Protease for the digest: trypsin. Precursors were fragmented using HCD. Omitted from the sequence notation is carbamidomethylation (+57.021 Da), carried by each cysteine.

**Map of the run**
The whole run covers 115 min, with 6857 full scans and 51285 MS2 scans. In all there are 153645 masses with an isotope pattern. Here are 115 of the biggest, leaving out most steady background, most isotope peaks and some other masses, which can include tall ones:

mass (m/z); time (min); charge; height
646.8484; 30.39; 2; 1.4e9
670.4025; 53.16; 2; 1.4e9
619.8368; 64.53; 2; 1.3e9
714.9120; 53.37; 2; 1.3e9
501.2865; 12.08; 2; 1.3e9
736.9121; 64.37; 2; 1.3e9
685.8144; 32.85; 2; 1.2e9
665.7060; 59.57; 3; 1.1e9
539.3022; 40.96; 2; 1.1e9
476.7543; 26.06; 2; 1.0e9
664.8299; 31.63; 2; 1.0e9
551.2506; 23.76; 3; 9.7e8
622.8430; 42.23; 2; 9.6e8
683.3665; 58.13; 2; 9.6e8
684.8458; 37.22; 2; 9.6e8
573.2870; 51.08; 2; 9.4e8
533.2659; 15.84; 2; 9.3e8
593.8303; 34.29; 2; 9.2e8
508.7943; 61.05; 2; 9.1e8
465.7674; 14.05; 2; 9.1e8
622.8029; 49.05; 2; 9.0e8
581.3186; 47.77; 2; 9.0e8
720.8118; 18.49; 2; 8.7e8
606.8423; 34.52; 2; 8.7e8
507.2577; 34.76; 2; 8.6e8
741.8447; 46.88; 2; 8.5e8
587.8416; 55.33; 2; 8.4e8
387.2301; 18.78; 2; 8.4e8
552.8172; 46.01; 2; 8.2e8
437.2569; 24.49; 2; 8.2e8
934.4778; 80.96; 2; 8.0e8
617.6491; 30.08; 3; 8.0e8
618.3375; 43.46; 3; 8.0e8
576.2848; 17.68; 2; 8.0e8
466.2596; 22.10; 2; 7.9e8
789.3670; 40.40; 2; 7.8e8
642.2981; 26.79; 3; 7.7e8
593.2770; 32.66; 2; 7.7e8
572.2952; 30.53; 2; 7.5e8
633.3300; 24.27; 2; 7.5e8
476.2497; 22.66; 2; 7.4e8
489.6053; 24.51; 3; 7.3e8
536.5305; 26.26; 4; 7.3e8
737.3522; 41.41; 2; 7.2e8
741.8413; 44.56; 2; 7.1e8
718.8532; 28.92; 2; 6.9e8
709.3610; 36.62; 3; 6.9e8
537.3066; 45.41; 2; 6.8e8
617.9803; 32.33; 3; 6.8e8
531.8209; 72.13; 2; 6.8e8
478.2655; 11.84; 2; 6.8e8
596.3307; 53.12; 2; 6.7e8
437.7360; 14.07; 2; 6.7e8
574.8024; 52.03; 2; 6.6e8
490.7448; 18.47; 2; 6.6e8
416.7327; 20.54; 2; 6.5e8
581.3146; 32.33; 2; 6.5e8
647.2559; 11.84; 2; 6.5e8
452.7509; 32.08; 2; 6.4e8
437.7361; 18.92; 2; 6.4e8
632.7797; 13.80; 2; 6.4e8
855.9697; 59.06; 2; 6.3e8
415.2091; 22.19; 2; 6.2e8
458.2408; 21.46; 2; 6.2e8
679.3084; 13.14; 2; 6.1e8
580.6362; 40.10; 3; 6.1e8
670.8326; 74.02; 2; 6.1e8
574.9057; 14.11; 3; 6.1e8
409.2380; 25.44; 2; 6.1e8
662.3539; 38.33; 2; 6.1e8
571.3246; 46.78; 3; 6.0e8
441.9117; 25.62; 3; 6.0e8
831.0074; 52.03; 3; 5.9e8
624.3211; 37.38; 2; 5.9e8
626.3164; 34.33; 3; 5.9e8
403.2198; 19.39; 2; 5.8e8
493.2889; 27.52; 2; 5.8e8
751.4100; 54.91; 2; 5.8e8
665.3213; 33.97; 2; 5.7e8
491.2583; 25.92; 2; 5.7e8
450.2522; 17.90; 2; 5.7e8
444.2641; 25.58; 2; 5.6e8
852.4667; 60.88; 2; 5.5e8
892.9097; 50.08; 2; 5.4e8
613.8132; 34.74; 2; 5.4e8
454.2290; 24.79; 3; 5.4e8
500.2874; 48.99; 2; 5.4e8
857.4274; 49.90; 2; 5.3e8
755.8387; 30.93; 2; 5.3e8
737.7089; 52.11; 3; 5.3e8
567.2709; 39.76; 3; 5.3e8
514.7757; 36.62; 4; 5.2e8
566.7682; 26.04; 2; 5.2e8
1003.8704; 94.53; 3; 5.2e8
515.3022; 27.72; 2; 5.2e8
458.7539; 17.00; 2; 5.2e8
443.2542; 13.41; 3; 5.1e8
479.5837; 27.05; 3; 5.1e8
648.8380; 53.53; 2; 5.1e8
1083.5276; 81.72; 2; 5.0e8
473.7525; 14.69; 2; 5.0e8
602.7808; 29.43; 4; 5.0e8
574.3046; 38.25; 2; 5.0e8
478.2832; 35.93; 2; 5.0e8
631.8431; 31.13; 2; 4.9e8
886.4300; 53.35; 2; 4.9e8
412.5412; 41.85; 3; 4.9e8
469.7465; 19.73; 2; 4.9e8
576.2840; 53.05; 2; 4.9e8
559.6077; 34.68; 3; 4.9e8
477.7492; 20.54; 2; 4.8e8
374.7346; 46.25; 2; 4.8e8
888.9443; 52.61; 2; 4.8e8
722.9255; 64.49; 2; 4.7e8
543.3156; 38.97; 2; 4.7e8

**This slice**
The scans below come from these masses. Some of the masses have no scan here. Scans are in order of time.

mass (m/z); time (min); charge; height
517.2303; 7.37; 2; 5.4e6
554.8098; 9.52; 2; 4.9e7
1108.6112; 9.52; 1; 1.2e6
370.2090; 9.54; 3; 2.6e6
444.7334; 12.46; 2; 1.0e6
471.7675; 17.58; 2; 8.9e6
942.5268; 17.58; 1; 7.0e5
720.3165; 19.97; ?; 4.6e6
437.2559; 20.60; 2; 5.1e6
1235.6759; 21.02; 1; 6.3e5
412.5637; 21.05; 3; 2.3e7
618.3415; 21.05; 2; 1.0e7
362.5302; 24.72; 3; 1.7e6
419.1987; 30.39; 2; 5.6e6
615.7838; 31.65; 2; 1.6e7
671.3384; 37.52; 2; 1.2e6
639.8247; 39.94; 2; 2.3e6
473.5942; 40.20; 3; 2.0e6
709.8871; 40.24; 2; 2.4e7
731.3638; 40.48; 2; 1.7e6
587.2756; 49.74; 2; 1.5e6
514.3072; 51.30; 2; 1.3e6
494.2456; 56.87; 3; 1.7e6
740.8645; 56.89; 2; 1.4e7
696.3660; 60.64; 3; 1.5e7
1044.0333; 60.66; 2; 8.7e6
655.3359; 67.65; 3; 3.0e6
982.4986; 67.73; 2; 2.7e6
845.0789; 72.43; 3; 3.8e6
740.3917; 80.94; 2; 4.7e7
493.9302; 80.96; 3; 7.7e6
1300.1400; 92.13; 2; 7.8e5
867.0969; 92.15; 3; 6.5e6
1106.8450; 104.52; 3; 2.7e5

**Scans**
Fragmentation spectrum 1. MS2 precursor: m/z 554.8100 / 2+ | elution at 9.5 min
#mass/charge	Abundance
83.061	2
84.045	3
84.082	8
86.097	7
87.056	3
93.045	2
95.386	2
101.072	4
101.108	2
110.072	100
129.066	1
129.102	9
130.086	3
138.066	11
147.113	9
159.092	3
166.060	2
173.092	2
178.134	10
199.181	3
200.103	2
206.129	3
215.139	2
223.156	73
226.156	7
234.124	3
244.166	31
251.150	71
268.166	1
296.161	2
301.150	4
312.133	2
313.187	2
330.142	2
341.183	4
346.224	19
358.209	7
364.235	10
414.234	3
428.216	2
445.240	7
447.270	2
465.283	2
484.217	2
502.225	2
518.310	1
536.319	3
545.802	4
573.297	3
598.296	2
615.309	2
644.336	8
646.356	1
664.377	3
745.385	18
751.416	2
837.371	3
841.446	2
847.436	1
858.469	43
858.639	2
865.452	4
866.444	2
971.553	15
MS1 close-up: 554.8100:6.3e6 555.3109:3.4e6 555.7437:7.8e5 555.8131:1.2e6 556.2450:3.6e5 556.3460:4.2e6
Proposed peptides:
* HLITAQSNPK [99%]
Ions assigned:
ion	m/z
imm. Q-NH3	84.045
imm. K-NH3	84.082
imm. L/I	86.097
imm. N	87.056
imm. Q	101.072
imm. K	101.108
imm. H	110.072
y1-H2O	129.102
y1-NH3	130.086
y1	147.113
TA internal	173.092
AQ internal	200.103
IT internal	215.139
a2	223.156
y2-H2O	226.156
y2	244.166
b2	251.150
TAQ internal	301.150
QSN-H2O internal	312.133
QSN internal	330.142
y3-NH3	341.183
b3-H2O	346.224
y3	358.209
b3	364.235
ITAQ internal	414.234
y4-NH3	428.216
y4	445.240
b4-H2O	447.270
b4	465.283
b5-H2O	518.310
b5	536.319
p-H2O++	545.802
y5	573.297
y6	644.336
b6	664.377
y7	745.385
b7	751.416
y8-NH3	841.446
b8-H2O	847.436
y8	858.469
b8	865.452
y9	971.553

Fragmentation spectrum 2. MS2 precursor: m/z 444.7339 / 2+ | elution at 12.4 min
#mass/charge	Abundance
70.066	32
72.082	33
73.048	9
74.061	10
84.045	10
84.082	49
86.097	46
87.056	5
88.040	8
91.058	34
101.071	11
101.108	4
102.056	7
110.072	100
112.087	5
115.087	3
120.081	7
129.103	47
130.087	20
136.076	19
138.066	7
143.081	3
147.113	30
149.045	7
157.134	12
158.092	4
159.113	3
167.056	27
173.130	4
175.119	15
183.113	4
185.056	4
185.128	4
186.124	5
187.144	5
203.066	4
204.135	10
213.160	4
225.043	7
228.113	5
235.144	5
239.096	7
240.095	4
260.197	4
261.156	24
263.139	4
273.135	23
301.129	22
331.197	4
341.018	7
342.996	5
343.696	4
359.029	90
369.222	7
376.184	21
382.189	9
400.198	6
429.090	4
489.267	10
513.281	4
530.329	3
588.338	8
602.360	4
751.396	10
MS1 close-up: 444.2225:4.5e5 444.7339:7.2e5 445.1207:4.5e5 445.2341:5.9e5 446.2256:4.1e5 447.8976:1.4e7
Proposed peptides:
* HYPKESK [25%]
* another sequence or form [75%]
Ions assigned:
ion	m/z
imm. P	70.066
imm. E-H2O	84.045
imm. K-NH3	84.082
imm. K	101.108
imm. E	102.056
imm. H	110.072
y1-H2O	129.103
y1-NH3	130.087
imm. Y	136.076
y1	147.113
a2	273.135
b2	301.129
y5	588.338
y6	751.396

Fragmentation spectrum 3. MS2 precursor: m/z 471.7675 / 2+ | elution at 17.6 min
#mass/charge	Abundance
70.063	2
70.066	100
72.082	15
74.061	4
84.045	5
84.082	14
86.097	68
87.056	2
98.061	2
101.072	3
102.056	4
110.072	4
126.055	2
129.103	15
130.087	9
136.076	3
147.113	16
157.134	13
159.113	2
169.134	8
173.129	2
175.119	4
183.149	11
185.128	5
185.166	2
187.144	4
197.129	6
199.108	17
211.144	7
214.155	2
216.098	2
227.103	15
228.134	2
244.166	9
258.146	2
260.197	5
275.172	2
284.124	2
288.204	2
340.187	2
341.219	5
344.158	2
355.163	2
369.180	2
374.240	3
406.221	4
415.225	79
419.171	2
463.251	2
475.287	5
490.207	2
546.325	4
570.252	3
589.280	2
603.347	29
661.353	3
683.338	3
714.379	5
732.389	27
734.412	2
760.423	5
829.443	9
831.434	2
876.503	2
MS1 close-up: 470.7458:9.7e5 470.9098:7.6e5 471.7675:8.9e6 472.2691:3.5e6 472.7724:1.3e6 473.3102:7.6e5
Proposed peptides:
* LPEGATNIK [99%]
Ions assigned:
ion	m/z
imm. P	70.066
imm. T	74.061
imm. E-H2O	84.045
imm. K-NH3	84.082
imm. L/I	86.097
imm. N	87.056
imm. E	102.056
y1-H2O	129.103
y1-NH3	130.087
y1	147.113
a2	183.149
PE-CO internal	199.108
b2	211.144
TN internal	216.098
PE internal	227.103
NI internal	228.134
y2	260.197
PEG internal	284.124
b3	340.187
GATN internal	344.158
PEGA internal	355.163
y3	374.240
y8-H2O++	406.221
y8++	415.225
p-NH3++	463.251
y4	475.287
y5	546.325
PEGATN internal	570.252
y6	603.347
b7	683.338
y7-H2O	714.379
y7	732.389
y8	829.443

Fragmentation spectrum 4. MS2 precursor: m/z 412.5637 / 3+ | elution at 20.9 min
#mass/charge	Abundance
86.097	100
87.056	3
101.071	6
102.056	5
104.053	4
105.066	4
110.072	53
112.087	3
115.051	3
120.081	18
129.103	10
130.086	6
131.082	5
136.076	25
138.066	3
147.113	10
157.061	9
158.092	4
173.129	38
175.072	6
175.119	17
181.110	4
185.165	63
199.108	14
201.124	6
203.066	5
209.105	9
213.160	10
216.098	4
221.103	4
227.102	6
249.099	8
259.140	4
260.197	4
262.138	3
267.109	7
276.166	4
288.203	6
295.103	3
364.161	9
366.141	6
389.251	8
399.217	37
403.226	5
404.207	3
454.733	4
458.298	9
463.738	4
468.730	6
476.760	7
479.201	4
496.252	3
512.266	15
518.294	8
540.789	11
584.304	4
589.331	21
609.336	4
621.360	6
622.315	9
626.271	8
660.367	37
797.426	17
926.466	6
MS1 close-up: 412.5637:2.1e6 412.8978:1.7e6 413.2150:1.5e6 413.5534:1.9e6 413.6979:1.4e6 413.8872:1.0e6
Proposed peptides:
* LVPEHAAELTR [99%]
Ions assigned:
ion	m/z
imm. L/I	86.097
imm. E	102.056
imm. H	110.072
imm. R-NH3	112.087
y1-NH3	158.092
y1	175.119
HA-CO internal	181.110
a2	185.165
PE-CO internal	199.108
HA internal	209.105
b2	213.160
PE internal	227.102
EH-H2O internal	249.099
y2-NH3	259.140
EH internal	267.109
y2	276.166
PEH internal	364.161
y3	389.251
y7++	399.217
y8-H2O++	454.733
y8++	463.738
y9++	512.266
y4	518.294
y5	589.331
y6	660.367
y7	797.426
y8	926.466

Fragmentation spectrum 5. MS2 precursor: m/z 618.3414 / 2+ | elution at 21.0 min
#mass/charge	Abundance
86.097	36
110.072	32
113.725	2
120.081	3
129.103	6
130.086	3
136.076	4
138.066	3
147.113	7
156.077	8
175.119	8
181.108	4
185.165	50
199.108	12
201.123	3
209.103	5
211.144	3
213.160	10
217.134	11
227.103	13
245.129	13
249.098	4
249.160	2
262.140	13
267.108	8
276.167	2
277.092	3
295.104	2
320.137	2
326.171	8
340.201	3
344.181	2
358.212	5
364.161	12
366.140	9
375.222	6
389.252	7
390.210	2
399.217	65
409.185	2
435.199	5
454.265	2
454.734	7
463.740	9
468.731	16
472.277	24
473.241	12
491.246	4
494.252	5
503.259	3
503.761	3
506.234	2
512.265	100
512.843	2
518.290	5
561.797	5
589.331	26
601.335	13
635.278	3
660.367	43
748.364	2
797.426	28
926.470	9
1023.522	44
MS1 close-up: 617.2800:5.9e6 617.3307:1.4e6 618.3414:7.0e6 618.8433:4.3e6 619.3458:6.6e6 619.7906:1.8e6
The same neutral mass as scan 4, at another charge and at about the same time. The peaks in common include scan 4's y4, y5, y6, y7, y7++, y8, y8++ and y9++.
Proposed peptides:
* LVPEHAAELTR [99%]
Ions assigned:
ion	m/z
imm. L/I	86.097
imm. H	110.072
y1	175.119
HA-CO internal	181.108
a2	185.165
PE-CO internal	199.108
HA internal	209.103
b2	213.160
PE internal	227.103
EH-H2O internal	249.098
EH internal	267.108
y2	276.167
VPE internal	326.171
ELT internal	344.181
PEH internal	364.161
y3	389.252
y7-H2O++	390.210
y7++	399.217
EHAA internal	409.185
PEHA internal	435.199
y8-H2O++	454.734
y8++	463.740
y9-H2O++	503.259
PEHAA internal	506.234
y9++	512.265
y4	518.290
y10++	561.797
y5	589.331
PEHAAE internal	635.278
y6	660.367
y7	797.426
y8	926.470
y9	1023.522

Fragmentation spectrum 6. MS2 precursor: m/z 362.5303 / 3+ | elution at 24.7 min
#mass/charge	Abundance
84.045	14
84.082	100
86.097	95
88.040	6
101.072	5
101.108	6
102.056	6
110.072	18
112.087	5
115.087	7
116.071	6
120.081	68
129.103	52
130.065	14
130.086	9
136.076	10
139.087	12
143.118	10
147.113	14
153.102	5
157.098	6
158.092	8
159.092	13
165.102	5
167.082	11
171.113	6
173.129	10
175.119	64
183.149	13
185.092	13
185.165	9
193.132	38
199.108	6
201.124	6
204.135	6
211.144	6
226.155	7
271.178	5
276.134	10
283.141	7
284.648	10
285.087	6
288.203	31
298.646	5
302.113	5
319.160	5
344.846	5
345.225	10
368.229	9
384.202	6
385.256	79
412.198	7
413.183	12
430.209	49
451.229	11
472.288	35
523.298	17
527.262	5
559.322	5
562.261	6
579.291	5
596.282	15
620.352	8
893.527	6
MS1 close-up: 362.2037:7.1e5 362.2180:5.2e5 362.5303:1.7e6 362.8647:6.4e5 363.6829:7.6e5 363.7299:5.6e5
Proposed peptides:
* KWDPSSPIR [99%]
Ions assigned:
ion	m/z
imm. K-NH3	84.082
imm. L/I	86.097
imm. D	88.040
a1	101.108
imm. R-NH3	112.087
PS-CO internal	157.098
b2++	158.092
imm. W	159.092
PS-H2O internal	167.082
y1	175.119
PI-CO internal	183.149
PS internal	185.092
y3++	193.132
PI internal	211.144
y2-NH3	271.178
y2	288.203
b5-H2O++	298.646
WD internal	302.113
y3-NH3	368.229
y3	385.256
b3-H2O	412.198
b3-NH3	413.183
b3	430.209
y4	472.288
b4	527.262
y5	559.322
b5-H2O	596.282

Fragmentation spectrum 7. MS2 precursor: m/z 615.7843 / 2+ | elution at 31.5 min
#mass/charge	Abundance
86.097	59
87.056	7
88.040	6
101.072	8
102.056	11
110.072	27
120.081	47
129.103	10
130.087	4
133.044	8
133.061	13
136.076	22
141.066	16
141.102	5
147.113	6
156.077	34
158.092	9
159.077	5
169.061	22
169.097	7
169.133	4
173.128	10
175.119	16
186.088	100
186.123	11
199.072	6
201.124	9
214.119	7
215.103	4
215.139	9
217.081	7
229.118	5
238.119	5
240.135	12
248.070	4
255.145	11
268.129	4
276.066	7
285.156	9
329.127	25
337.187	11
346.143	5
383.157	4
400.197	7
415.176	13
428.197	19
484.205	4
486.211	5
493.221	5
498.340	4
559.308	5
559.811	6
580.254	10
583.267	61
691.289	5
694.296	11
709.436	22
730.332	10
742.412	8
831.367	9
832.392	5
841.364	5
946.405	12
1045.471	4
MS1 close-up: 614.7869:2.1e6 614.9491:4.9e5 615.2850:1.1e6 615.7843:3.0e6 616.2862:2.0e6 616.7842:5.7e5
Proposed peptides:
* ANVDTFPACVH [99%]
Ions assigned:
ion	m/z
imm. N	87.056
imm. D	88.040
imm. H	110.072
imm. F	120.081
imm. C(cam)	133.044
PA-CO internal	141.102
y1	156.077
a2	158.092
b2-NH3	169.061
PA internal	169.097
b2	186.088
NV-CO internal	186.123
DT-H2O internal	199.072
NV internal	214.119
VD internal	215.103
DT internal	217.081
y2	255.145
b3-NH3	268.129
b3	285.156
PAC internal	329.127
b4-NH3	383.157
y3	415.176
PACV internal	428.197
b5-NH3	484.205
y4	486.211
y10++	580.254
y5	583.267
y6	730.332
y7	831.367
y8	946.405
y9	1045.471

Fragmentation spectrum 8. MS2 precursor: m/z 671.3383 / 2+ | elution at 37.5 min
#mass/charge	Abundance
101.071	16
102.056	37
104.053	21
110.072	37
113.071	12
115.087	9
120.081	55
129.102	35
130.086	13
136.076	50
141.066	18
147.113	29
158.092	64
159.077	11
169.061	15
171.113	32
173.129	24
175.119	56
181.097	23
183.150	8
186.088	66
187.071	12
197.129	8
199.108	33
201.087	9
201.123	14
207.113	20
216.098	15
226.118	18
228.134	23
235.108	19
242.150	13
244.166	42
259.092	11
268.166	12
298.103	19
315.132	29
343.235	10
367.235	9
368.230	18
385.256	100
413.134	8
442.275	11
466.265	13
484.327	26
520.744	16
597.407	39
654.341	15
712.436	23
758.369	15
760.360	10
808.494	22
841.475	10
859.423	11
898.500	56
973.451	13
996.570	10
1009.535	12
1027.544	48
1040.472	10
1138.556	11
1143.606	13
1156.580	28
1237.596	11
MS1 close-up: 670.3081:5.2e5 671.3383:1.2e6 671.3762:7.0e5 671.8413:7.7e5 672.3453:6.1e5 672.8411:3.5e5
Proposed peptides:
* NAEEGEDLVPIR [99%]
Ions assigned:
ion	m/z
imm. E	102.056
a2	158.092
EG-CO internal	159.077
b2-NH3	169.061
y1	175.119
b2	186.088
EG internal	187.071
VP internal	197.129
AE internal	201.087
EE internal	259.092
b3-NH3	298.103
b3	315.132
y3-NH3	368.230
y3	385.256
y4	484.327
y5	597.407
y6	712.436
y7	841.475
y8	898.500
y9-H2O	1009.535
y9	1027.544
y10	1156.580

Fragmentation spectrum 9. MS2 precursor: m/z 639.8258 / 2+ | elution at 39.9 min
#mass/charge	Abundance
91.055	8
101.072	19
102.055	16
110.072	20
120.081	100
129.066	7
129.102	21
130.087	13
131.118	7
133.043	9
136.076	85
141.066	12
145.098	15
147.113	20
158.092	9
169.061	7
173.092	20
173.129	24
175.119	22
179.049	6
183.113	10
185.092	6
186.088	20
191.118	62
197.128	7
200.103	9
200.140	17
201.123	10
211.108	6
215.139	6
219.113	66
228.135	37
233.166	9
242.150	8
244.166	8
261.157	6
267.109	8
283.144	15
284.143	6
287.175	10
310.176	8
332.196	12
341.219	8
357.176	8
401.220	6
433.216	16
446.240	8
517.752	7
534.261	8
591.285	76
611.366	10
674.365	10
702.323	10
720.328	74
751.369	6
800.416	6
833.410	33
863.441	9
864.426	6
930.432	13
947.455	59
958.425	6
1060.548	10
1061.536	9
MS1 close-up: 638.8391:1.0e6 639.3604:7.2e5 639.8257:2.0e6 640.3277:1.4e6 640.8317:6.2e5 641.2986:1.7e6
Proposed peptides:
* AFINLEGTGSGGR [99%]
Ions assigned:
ion	m/z
imm. E	102.055
imm. F	120.081
y1-NH3	158.092
y1	175.119
a2	191.118
IN-CO internal	200.140
b2	219.113
IN internal	228.135
b3	332.196
INL internal	341.219
NLE internal	357.176
y5	433.216
b4	446.240
y6	534.261
y7	591.285
y8-H2O	702.323
y8	720.328
y9	833.410
y10-NH3	930.432
y10	947.455
y11	1060.548

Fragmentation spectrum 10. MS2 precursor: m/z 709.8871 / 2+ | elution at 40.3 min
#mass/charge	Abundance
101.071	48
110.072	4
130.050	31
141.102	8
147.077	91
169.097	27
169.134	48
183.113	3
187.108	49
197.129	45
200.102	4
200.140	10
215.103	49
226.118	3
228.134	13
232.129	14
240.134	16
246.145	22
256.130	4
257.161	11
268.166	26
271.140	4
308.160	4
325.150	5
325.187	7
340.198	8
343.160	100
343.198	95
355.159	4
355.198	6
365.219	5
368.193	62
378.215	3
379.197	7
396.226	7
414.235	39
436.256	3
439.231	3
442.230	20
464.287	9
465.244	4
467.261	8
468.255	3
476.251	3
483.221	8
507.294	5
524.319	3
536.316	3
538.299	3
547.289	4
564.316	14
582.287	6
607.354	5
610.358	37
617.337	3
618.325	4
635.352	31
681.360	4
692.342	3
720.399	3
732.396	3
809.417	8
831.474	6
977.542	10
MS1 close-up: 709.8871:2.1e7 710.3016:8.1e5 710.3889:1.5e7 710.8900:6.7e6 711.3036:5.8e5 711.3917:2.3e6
Proposed peptides:
* DVQVPAAQPVAPVQ [99%]
Ions assigned:
ion	m/z
imm. Q	101.071
y1-NH3	130.050
PA-CO internal	141.102
y1	147.077
PA internal	169.097
VP-CO internal	169.134
a2	187.108
VP internal	197.129
AQ internal	200.102
b2	215.103
QP internal	226.118
y2-H2O	228.134
PAA internal	240.134
y2	246.145
VPA internal	268.166
AAQ internal	271.140
b3-H2O	325.150
y3-H2O	325.187
b3	343.160
y3	343.198
PVAP internal	365.219
PAAQ internal	368.193
y4-H2O	396.226
y4	414.235
b4	442.230
PVAPV internal	464.287
PAAQP internal	465.244
PAAQPV internal	564.316
y6	610.358
b7	681.360
b8	809.417
y10	977.542

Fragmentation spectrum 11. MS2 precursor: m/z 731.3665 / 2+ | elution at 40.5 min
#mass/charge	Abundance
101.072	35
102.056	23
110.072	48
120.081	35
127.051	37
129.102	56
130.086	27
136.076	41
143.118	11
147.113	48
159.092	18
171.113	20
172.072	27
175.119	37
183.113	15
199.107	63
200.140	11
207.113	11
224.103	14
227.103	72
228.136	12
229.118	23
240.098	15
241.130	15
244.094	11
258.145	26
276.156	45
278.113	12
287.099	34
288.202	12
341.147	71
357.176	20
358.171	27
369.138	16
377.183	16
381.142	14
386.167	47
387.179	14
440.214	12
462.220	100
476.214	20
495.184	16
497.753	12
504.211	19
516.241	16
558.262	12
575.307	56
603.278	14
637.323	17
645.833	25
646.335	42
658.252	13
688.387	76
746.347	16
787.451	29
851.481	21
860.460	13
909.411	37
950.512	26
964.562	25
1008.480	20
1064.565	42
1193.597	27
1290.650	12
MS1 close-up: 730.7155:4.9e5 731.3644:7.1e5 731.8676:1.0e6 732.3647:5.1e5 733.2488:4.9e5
Proposed peptides:
* GNPENYVLIGEEK [99%]
Ions assigned:
ion	m/z
imm. E	102.056
y1-H2O	129.102
y1-NH3	130.086
imm. Y	136.076
y1	147.113
b2	172.072
a3	241.130
y2-H2O	258.145
y2	276.156
NPE internal	341.147
NYV internal	377.183
b4-NH3	381.142
y4	462.220
b5-NH3	495.184
PENY internal	504.211
y5	575.307
PENYV internal	603.278
y11-NH3++	637.323
y11++	645.833
b6-NH3	658.252
y6	688.387
y7	787.451
y8	950.512
y9	1064.565
y10	1193.597
y11	1290.650

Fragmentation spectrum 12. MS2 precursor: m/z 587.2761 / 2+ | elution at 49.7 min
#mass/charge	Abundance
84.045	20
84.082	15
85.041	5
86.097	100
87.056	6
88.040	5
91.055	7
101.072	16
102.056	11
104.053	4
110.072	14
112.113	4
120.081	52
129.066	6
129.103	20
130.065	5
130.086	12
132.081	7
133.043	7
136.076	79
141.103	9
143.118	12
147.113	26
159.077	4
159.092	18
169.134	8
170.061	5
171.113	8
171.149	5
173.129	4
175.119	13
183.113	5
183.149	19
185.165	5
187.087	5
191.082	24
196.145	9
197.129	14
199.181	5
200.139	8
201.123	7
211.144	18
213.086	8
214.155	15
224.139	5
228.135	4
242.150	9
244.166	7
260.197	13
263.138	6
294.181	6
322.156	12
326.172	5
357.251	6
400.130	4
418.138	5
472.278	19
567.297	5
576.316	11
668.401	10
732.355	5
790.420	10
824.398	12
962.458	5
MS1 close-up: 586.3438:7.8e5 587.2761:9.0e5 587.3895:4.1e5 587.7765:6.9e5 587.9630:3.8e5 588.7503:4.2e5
Proposed peptides:
* YWEQCIFK [98%]
Ions assigned:
ion	m/z
imm. E-H2O	84.045
imm. K-NH3	84.082
imm. L/I	86.097
imm. Q	101.072
imm. E	102.056
imm. F	120.081
y1-H2O	129.103
y1-NH3	130.086
imm. C(cam)	133.043
imm. Y	136.076
y1	147.113
imm. W	159.092
y2	294.181
a2	322.156
EQC-H2O internal	400.130
EQC internal	418.138
y4	567.297
y6	824.398

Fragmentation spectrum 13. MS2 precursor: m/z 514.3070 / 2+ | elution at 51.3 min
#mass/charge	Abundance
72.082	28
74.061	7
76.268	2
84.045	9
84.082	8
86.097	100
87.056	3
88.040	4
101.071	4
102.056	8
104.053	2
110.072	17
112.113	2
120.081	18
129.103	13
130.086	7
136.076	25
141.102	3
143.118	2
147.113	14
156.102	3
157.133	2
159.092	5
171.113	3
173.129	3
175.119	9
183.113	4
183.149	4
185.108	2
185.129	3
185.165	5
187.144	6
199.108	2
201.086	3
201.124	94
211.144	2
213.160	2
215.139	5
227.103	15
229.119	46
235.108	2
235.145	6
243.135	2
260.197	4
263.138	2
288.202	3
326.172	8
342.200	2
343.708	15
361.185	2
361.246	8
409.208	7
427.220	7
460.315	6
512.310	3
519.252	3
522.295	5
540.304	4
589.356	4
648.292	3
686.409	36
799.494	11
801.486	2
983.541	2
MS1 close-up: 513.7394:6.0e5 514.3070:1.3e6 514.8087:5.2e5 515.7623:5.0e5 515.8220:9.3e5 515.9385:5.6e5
Proposed peptides:
* DILPEVTLK [99%]
Ions assigned:
ion	m/z
imm. V	72.082
imm. T	74.061
imm. E-H2O	84.045
imm. K-NH3	84.082
imm. L/I	86.097
a1	88.040
imm. E	102.056
y1-H2O	129.103
y1-NH3	130.086
y1	147.113
LP-CO internal	183.149
TL-CO internal	187.144
PE-CO internal	199.108
a2	201.124
LP internal	211.144
TL internal	215.139
PE internal	227.103
b2	229.119
y2	260.197
PEV internal	326.172
b3	342.200
y6++	343.708
y3	361.246
PEVT internal	427.220
y4	460.315
PEVTL internal	540.304
y5	589.356
y6	686.409
y7	799.494

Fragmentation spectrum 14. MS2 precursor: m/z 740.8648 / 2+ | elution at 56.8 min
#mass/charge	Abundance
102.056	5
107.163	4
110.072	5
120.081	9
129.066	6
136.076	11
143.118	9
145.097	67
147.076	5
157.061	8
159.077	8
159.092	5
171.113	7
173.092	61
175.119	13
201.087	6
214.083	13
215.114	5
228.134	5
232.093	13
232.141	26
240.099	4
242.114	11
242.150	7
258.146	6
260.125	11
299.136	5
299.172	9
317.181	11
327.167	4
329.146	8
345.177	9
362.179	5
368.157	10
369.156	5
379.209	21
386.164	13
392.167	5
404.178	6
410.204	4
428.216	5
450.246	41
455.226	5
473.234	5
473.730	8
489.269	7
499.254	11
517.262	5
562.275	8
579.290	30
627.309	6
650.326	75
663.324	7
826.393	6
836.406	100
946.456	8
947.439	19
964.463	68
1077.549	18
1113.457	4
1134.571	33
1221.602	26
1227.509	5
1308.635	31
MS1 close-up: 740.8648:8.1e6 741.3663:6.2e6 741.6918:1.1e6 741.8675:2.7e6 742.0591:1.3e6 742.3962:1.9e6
Proposed peptides:
* TASSGLQWAEAFGR [99%]
Ions assigned:
ion	m/z
imm. E	102.056
imm. F	120.081
GL-CO internal	143.118
a2	145.097
AS internal	159.077
imm. W	159.092
GL internal	171.113
b2	173.092
y1	175.119
AE internal	201.087
SSG-H2O internal	214.083
y2-NH3	215.114
SSG internal	232.093
y2	232.141
b3-H2O	242.114
LQ internal	242.150
SGL internal	258.146
b3	260.125
GLQ internal	299.172
b4-H2O	329.146
SSGL internal	345.177
y3-NH3	362.179
y3	379.209
b5-H2O	386.164
b5	404.178
y4	450.246
y8-H2O++	473.730
a6	489.269
b6-H2O	499.254
b6	517.262
y5	579.290
b7-H2O	627.309
y6	650.326
y7	836.406
y8-H2O	946.456
y8-NH3	947.439
y8	964.463
y9	1077.549
y10	1134.571
y11	1221.602
y12	1308.635

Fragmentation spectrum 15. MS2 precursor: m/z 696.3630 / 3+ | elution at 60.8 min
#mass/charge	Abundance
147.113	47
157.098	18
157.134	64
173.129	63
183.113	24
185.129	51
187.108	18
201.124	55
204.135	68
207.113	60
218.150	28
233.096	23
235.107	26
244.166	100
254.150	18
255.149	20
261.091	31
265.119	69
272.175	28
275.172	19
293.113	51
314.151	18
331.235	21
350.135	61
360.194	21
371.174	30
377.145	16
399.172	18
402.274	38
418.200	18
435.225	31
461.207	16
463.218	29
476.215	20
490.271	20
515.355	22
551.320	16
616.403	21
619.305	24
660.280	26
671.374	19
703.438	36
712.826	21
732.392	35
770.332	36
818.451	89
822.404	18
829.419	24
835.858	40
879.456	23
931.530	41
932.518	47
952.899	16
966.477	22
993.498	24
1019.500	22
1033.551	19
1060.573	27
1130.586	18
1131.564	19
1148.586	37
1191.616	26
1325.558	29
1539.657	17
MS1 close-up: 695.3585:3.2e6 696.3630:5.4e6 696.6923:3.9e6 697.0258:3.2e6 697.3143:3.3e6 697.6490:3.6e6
Proposed peptides:
* YEGILYTVDTNDSTIALAK [90%]
Ions assigned:
ion	m/z
y1	147.113
y2-NH3	201.124
y2	218.150
a2	265.119
b2	293.113
y3	331.235
b3	350.135
y4	402.274
a4	435.225
b4	463.218
y5	515.355
y6	616.403
y7	703.438
b7-H2O	822.404
y9	932.518
y10	1033.551
y11-NH3	1131.564
y11	1148.586

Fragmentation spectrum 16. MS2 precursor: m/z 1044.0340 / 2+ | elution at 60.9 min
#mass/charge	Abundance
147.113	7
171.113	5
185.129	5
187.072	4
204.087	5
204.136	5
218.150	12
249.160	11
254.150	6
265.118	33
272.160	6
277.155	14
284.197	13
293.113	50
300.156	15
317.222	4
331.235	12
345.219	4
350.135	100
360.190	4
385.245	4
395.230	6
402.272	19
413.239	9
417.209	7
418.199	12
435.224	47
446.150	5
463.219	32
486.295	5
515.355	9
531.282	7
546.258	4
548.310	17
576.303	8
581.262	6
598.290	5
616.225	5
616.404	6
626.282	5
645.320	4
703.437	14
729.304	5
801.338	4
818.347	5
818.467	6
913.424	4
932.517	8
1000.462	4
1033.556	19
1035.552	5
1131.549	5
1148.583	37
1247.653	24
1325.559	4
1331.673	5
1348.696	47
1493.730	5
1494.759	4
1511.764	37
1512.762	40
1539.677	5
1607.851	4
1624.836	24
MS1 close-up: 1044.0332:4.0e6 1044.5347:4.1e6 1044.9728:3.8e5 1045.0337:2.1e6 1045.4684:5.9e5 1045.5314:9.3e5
Same neutral mass as scan 15, at another charge and at about the same time. The peaks in common include scan 15's y2, y3, y4, y5, y6, y7, y10 and y11.
Proposed peptides:
* YEGILYTVDTNDSTIALAK [99%]
Ions assigned:
ion	m/z
y1	147.113
GI internal	171.113
IA internal	185.129
EG internal	187.072
y2	218.150
LY-CO internal	249.160
a2	265.118
LY internal	277.155
GIL internal	284.197
b2	293.113
EGI internal	300.156
y3	331.235
b3	350.135
y4-NH3	385.245
y4	402.272
EGIL internal	413.239
a4	435.224
DTND internal	446.150
b4	463.219
y5	515.355
a5	548.310
b5	576.303
y6	616.404
y7	703.437
y8	818.467
y10	1033.556
y11-NH3	1131.549
y11	1148.583
y12	1247.653
y13-NH3	1331.673
y13	1348.696
y14	1511.764
y14 M+1	1512.762
y15	1624.836

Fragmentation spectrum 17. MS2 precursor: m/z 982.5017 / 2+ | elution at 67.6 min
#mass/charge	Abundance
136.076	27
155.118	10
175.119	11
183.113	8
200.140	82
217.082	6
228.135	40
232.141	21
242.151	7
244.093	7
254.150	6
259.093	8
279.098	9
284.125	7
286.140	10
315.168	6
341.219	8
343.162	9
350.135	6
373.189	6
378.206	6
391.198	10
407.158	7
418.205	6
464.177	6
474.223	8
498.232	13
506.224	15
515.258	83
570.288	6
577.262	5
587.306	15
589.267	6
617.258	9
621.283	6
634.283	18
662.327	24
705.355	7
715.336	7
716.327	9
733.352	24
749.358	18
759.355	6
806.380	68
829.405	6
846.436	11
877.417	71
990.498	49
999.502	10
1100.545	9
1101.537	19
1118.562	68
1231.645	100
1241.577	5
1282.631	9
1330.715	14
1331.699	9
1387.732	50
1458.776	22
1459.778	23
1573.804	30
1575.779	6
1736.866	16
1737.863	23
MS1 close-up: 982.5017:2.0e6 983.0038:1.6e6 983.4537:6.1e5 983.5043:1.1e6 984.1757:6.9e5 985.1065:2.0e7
Proposed peptides:
* NIYDAGVIQLAGSFPGEGR [99%]
Ions assigned:
ion	m/z
imm. Y	136.076
y1	175.119
a2	200.140
b2	228.135
y2	232.141
IQ internal	242.151
DAG internal	244.093
YD internal	279.098
PGE internal	284.125
VIQ internal	341.219
DAGV internal	343.162
YDA internal	350.135
b3-H2O	373.189
b3	391.198
YDAG internal	407.158
y4	418.205
y5-NH3	498.232
b4	506.224
y5	515.258
b5	577.262
b6-NH3	617.258
b6	634.283
y6	662.327
a7	705.355
b7-H2O	715.336
b7-NH3	716.327
b7	733.352
y7	749.358
y8	806.380
b8-NH3	829.405
b8	846.436
y9	877.417
y10	990.498
y11-H2O	1100.545
y11-NH3	1101.537
y11	1118.562
y12	1231.645
y13	1330.715
y14	1387.732
y15	1458.776
y15 M+1	1459.778
y16	1573.804
y17	1736.866
y17 M+1	1737.863
Likely also present: DGLIVNAPWPTVDPVDEK (2+, m/z 983.00): b3 286.140, y5 587.306, y9 999.502, y11 1282.631

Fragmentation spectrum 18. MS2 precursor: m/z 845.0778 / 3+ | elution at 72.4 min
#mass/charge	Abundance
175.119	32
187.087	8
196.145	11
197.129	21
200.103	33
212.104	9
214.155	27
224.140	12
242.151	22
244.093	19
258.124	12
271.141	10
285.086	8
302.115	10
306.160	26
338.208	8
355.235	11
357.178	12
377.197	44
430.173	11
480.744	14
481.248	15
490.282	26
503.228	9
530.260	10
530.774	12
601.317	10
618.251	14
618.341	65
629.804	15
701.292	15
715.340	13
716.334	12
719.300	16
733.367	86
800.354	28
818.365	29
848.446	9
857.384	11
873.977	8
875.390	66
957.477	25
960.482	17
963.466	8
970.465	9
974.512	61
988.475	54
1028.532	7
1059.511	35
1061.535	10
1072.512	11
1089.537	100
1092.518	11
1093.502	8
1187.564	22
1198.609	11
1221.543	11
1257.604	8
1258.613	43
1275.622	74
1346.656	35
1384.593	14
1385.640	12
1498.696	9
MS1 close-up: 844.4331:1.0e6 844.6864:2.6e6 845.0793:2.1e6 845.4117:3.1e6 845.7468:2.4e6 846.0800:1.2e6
Proposed peptides:
* YTEHSTVGIAQAWDQLDQLAMR [99%]
Ions assigned:
ion	m/z
y1	175.119
AQ internal	200.103
QL-CO internal	214.155
QL internal	242.151
DQ internal	244.093
AW internal	258.124
AQA internal	271.141
WD internal	302.115
y2	306.160
DQL internal	357.178
y3	377.197
WDQ internal	430.173
y4	490.282
b10++	530.260
y5-NH3	601.317
b5	618.251
y5	618.341
b12++	629.804
b6-H2O	701.292
b6	719.300
y6	733.367
b7-H2O	800.354
b7	818.365
b8-H2O	857.384
b8	875.390
y8-NH3	957.477
a9	960.482
b9-H2O	970.465
y8	974.512
b9	988.475
b10	1059.511
y19-H2O++	1061.535
y9-NH3	1072.512
y9	1089.537
b11	1187.564
y10-H2O	1257.604
b12	1258.613
y10	1275.622
y11	1346.656

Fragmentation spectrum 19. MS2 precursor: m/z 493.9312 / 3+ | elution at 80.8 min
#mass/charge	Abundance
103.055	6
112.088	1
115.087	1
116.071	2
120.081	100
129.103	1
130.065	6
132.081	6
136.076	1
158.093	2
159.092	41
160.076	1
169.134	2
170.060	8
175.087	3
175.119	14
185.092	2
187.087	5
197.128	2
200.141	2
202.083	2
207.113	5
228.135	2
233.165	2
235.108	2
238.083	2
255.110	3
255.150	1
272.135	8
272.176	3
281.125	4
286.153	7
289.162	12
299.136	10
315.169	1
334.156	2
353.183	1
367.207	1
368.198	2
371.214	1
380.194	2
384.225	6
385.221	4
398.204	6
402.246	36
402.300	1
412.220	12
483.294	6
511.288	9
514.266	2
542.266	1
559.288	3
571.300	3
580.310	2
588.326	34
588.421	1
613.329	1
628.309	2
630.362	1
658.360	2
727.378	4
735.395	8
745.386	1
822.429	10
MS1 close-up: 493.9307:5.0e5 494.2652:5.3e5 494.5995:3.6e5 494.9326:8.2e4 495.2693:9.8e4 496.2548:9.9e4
Proposed peptides:
* VPSNLFSFWLNR [99%]
Ions assigned:
ion	m/z
imm. R-NH3	112.088
imm. F	120.081
y1-NH3	158.093
imm. W	159.092
a2	169.134
y1	175.119
PS internal	185.092
b2	197.128
NL-CO internal	200.141
SN internal	202.083
FS-CO internal	207.113
NL internal	228.135
FS internal	235.108
y2-NH3	272.135
PSN-H2O internal	281.125
y4-NH3++	286.153
y2	289.162
PSN internal	299.136
SNL internal	315.169
FW internal	334.156
y5++	368.198
b4-H2O	380.194
y3-NH3	385.221
b4	398.204
y3	402.246
PSNL internal	412.220
a5	483.294
b5	511.288
PSNLF internal	559.288
y4-NH3	571.300
y4	588.326
a6	630.362
b6	658.360
b7-H2O	727.378
y5	735.395
b7	745.386
y6	822.429

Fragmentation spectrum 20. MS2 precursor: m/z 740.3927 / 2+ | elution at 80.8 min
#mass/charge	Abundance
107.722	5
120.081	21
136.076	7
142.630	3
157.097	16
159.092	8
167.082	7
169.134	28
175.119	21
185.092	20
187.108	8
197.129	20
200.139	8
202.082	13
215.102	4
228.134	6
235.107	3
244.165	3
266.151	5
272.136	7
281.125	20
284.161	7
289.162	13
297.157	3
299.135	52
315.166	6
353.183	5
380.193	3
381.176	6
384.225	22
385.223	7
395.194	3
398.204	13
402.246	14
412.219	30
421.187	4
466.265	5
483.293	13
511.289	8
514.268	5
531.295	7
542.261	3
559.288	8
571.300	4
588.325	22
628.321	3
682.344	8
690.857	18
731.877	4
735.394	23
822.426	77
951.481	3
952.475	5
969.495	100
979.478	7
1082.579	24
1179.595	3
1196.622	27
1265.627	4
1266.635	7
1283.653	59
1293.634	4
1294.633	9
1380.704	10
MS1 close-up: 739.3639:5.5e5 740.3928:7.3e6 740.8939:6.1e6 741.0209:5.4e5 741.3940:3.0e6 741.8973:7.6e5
The same neutral mass as scan 19, at another charge and at about the same time. Recurring here: scan 19's b4, b5, y1, y2, y3, y4, y5 and y6.
Proposed peptides:
* VPSNLFSFWLNR [99%]
Ions assigned:
ion	m/z
imm. F	120.081
PS-CO internal	157.097
imm. W	159.092
PS-H2O internal	167.082
a2	169.134
y1	175.119
PS internal	185.092
b2	197.129
NL-CO internal	200.139
SN internal	202.082
NL internal	228.134
FS internal	235.107
b3-H2O	266.151
y2-NH3	272.136
PSN-H2O internal	281.125
b3	284.161
y2	289.162
SNL-H2O internal	297.157
PSN internal	299.135
SNL internal	315.166
b4-H2O	380.193
b4-NH3	381.176
y3-NH3	385.223
b4	398.204
y3	402.246
PSNL internal	412.219
SFW internal	421.187
a5	483.293
b5	511.289
PSNLF internal	559.288
y4-NH3	571.300
y4	588.325
y11-NH3++	682.344
y11++	690.857
p-NH3++	731.877
y5	735.394
y6	822.426
y7-H2O	951.481
y7-NH3	952.475
y7	969.495
y8	1082.579
y9-NH3	1179.595
y9	1196.622
y10-NH3	1266.635
y10	1283.653
y11	1380.704

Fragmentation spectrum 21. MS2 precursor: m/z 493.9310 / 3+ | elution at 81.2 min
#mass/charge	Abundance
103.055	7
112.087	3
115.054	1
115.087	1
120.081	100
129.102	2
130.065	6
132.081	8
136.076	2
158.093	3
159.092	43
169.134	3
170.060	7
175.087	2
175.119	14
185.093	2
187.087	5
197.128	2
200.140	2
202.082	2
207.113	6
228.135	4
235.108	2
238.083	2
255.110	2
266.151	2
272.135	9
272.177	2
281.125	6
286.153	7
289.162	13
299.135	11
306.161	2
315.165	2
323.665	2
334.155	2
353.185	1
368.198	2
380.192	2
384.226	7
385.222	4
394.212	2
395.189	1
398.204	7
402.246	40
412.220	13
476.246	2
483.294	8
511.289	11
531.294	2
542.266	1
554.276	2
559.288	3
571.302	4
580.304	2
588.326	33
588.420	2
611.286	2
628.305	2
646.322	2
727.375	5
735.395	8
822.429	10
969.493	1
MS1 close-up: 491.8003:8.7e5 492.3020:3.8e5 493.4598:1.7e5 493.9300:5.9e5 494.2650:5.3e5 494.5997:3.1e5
The same neutral mass as scan 20, at another charge and at about the same time. Recurring here: that scan's b5, y1, y2, y3, y4, y5, y6 and y7.
Proposed peptides:
* VPSNLFSFWLNR [99%]
Ions assigned:
ion	m/z
imm. R-NH3	112.087
imm. F	120.081
y1-NH3	158.093
imm. W	159.092
a2	169.134
y1	175.119
PS internal	185.093
b2	197.128
NL-CO internal	200.140
SN internal	202.082
FS-CO internal	207.113
NL internal	228.135
FS internal	235.108
b3-H2O	266.151
y2-NH3	272.135
PSN-H2O internal	281.125
y4-NH3++	286.153
y2	289.162
PSN internal	299.135
FW-CO internal	306.161
SNL internal	315.165
FW internal	334.155
y5++	368.198
b4-H2O	380.192
y3-NH3	385.222
b4	398.204
y3	402.246
PSNL internal	412.220
y7-H2O++	476.246
a5	483.294
b5	511.289
PSNLF internal	559.288
y4-NH3	571.302
y4	588.326
PSNLFS internal	646.322
b7-H2O	727.375
y5	735.395
y6	822.429
y7	969.493

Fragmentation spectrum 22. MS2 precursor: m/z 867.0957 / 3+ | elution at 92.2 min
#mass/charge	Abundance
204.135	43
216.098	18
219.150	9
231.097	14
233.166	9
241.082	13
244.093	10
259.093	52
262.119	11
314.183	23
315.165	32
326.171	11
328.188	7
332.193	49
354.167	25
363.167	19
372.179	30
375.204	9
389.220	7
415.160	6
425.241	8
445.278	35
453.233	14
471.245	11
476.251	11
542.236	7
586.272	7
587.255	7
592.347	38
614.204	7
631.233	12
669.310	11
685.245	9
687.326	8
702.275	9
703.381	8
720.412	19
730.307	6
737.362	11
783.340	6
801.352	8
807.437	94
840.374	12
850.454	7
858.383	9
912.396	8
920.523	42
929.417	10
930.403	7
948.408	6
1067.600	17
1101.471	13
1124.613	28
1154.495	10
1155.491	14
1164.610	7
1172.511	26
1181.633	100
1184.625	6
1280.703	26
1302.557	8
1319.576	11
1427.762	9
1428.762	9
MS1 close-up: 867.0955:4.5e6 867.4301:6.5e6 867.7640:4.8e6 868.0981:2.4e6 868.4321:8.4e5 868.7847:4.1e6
Proposed peptides:
* EEIVDTNGAGDAFVGGFLSQFIQGK [99%]
Ions assigned:
ion	m/z
y2	204.135
TN internal	216.098
a2	231.097
b2-H2O	241.082
AGD internal	244.093
b2	259.093
GGF internal	262.119
y3-H2O	314.183
y3-NH3	315.165
IVD internal	328.188
y3	332.193
b3-H2O	354.167
SQF internal	363.167
b3	372.179
AFVG internal	375.204
QFI internal	389.220
y4	445.278
b4-H2O	453.233
b4	471.245
FLSQ internal	476.251
b5	586.272
y5	592.347
b6-H2O	669.310
b6	687.326
y6-NH3	703.381
y6	720.412
y7	807.437
b8-H2O	840.374
b8	858.383
b9-NH3	912.396
y8	920.523
b9	929.417
y9	1067.600
b11	1101.471
y10	1124.613
b12-H2O	1154.495
b12-NH3	1155.491
y11-NH3	1164.610
b12	1172.511
y11	1181.633
y12	1280.703
b13-NH3	1302.557
b13	1319.576
y13	1427.762
y13 M+1	1428.762

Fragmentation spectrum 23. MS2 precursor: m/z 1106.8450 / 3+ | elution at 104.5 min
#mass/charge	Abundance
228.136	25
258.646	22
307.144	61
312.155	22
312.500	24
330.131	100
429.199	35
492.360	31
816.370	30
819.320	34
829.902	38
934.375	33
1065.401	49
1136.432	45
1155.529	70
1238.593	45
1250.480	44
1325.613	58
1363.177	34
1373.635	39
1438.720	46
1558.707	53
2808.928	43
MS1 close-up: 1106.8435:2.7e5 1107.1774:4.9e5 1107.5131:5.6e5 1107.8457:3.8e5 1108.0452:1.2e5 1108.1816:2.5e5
Proposed peptides:
* DVDVFEIHEAFAGQVLANLNAMDSDYFCK [90%]
Ions assigned:
ion	m/z
QV internal	228.136
y2	307.144
b3	330.131
b4	429.199
y6	819.320
y7	934.375
y8	1065.401
y9	1136.432
b10	1155.529
y10	1250.480
b12	1373.635
b14	1558.707

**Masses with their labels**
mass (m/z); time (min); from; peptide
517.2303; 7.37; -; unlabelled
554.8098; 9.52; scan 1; HLITAQSNPK
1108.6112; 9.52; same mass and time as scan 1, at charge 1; HLITAQSNPK
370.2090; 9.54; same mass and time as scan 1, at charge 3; HLITAQSNPK
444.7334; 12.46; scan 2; HYPKESK (only a guess)
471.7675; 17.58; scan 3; LPEGATNIK
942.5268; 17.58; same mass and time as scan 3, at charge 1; LPEGATNIK
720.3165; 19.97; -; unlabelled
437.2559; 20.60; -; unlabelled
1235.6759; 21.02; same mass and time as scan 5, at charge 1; LVPEHAAELTR
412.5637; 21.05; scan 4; LVPEHAAELTR
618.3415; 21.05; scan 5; LVPEHAAELTR
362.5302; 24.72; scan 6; KWDPSSPIR
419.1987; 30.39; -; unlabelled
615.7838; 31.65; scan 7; ANVDTFPACVH
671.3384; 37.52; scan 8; NAEEGEDLVPIR
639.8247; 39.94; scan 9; AFINLEGTGSGGR
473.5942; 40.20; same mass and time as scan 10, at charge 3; DVQVPAAQPVAPVQ
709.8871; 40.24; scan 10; DVQVPAAQPVAPVQ
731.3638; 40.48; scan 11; GNPENYVLIGEEK
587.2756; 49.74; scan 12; YWEQCIFK
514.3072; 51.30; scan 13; DILPEVTLK
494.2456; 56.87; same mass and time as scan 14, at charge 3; TASSGLQWAEAFGR
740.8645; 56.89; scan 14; TASSGLQWAEAFGR
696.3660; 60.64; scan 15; YEGILYTVDTNDSTIALAK
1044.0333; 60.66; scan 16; YEGILYTVDTNDSTIALAK
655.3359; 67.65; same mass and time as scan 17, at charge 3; NIYDAGVIQLAGSFPGEGR
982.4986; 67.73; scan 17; NIYDAGVIQLAGSFPGEGR
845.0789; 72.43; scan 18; YTEHSTVGIAQAWDQLDQLAMR
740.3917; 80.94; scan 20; VPSNLFSFWLNR
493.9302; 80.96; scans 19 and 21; VPSNLFSFWLNR
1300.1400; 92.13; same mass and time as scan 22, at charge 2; EEIVDTNGAGDAFVGGFLSQFIQGK
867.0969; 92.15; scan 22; EEIVDTNGAGDAFVGGFLSQFIQGK
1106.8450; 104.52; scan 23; DVDVFEIHEAFAGQVLANLNAMDSDYFCK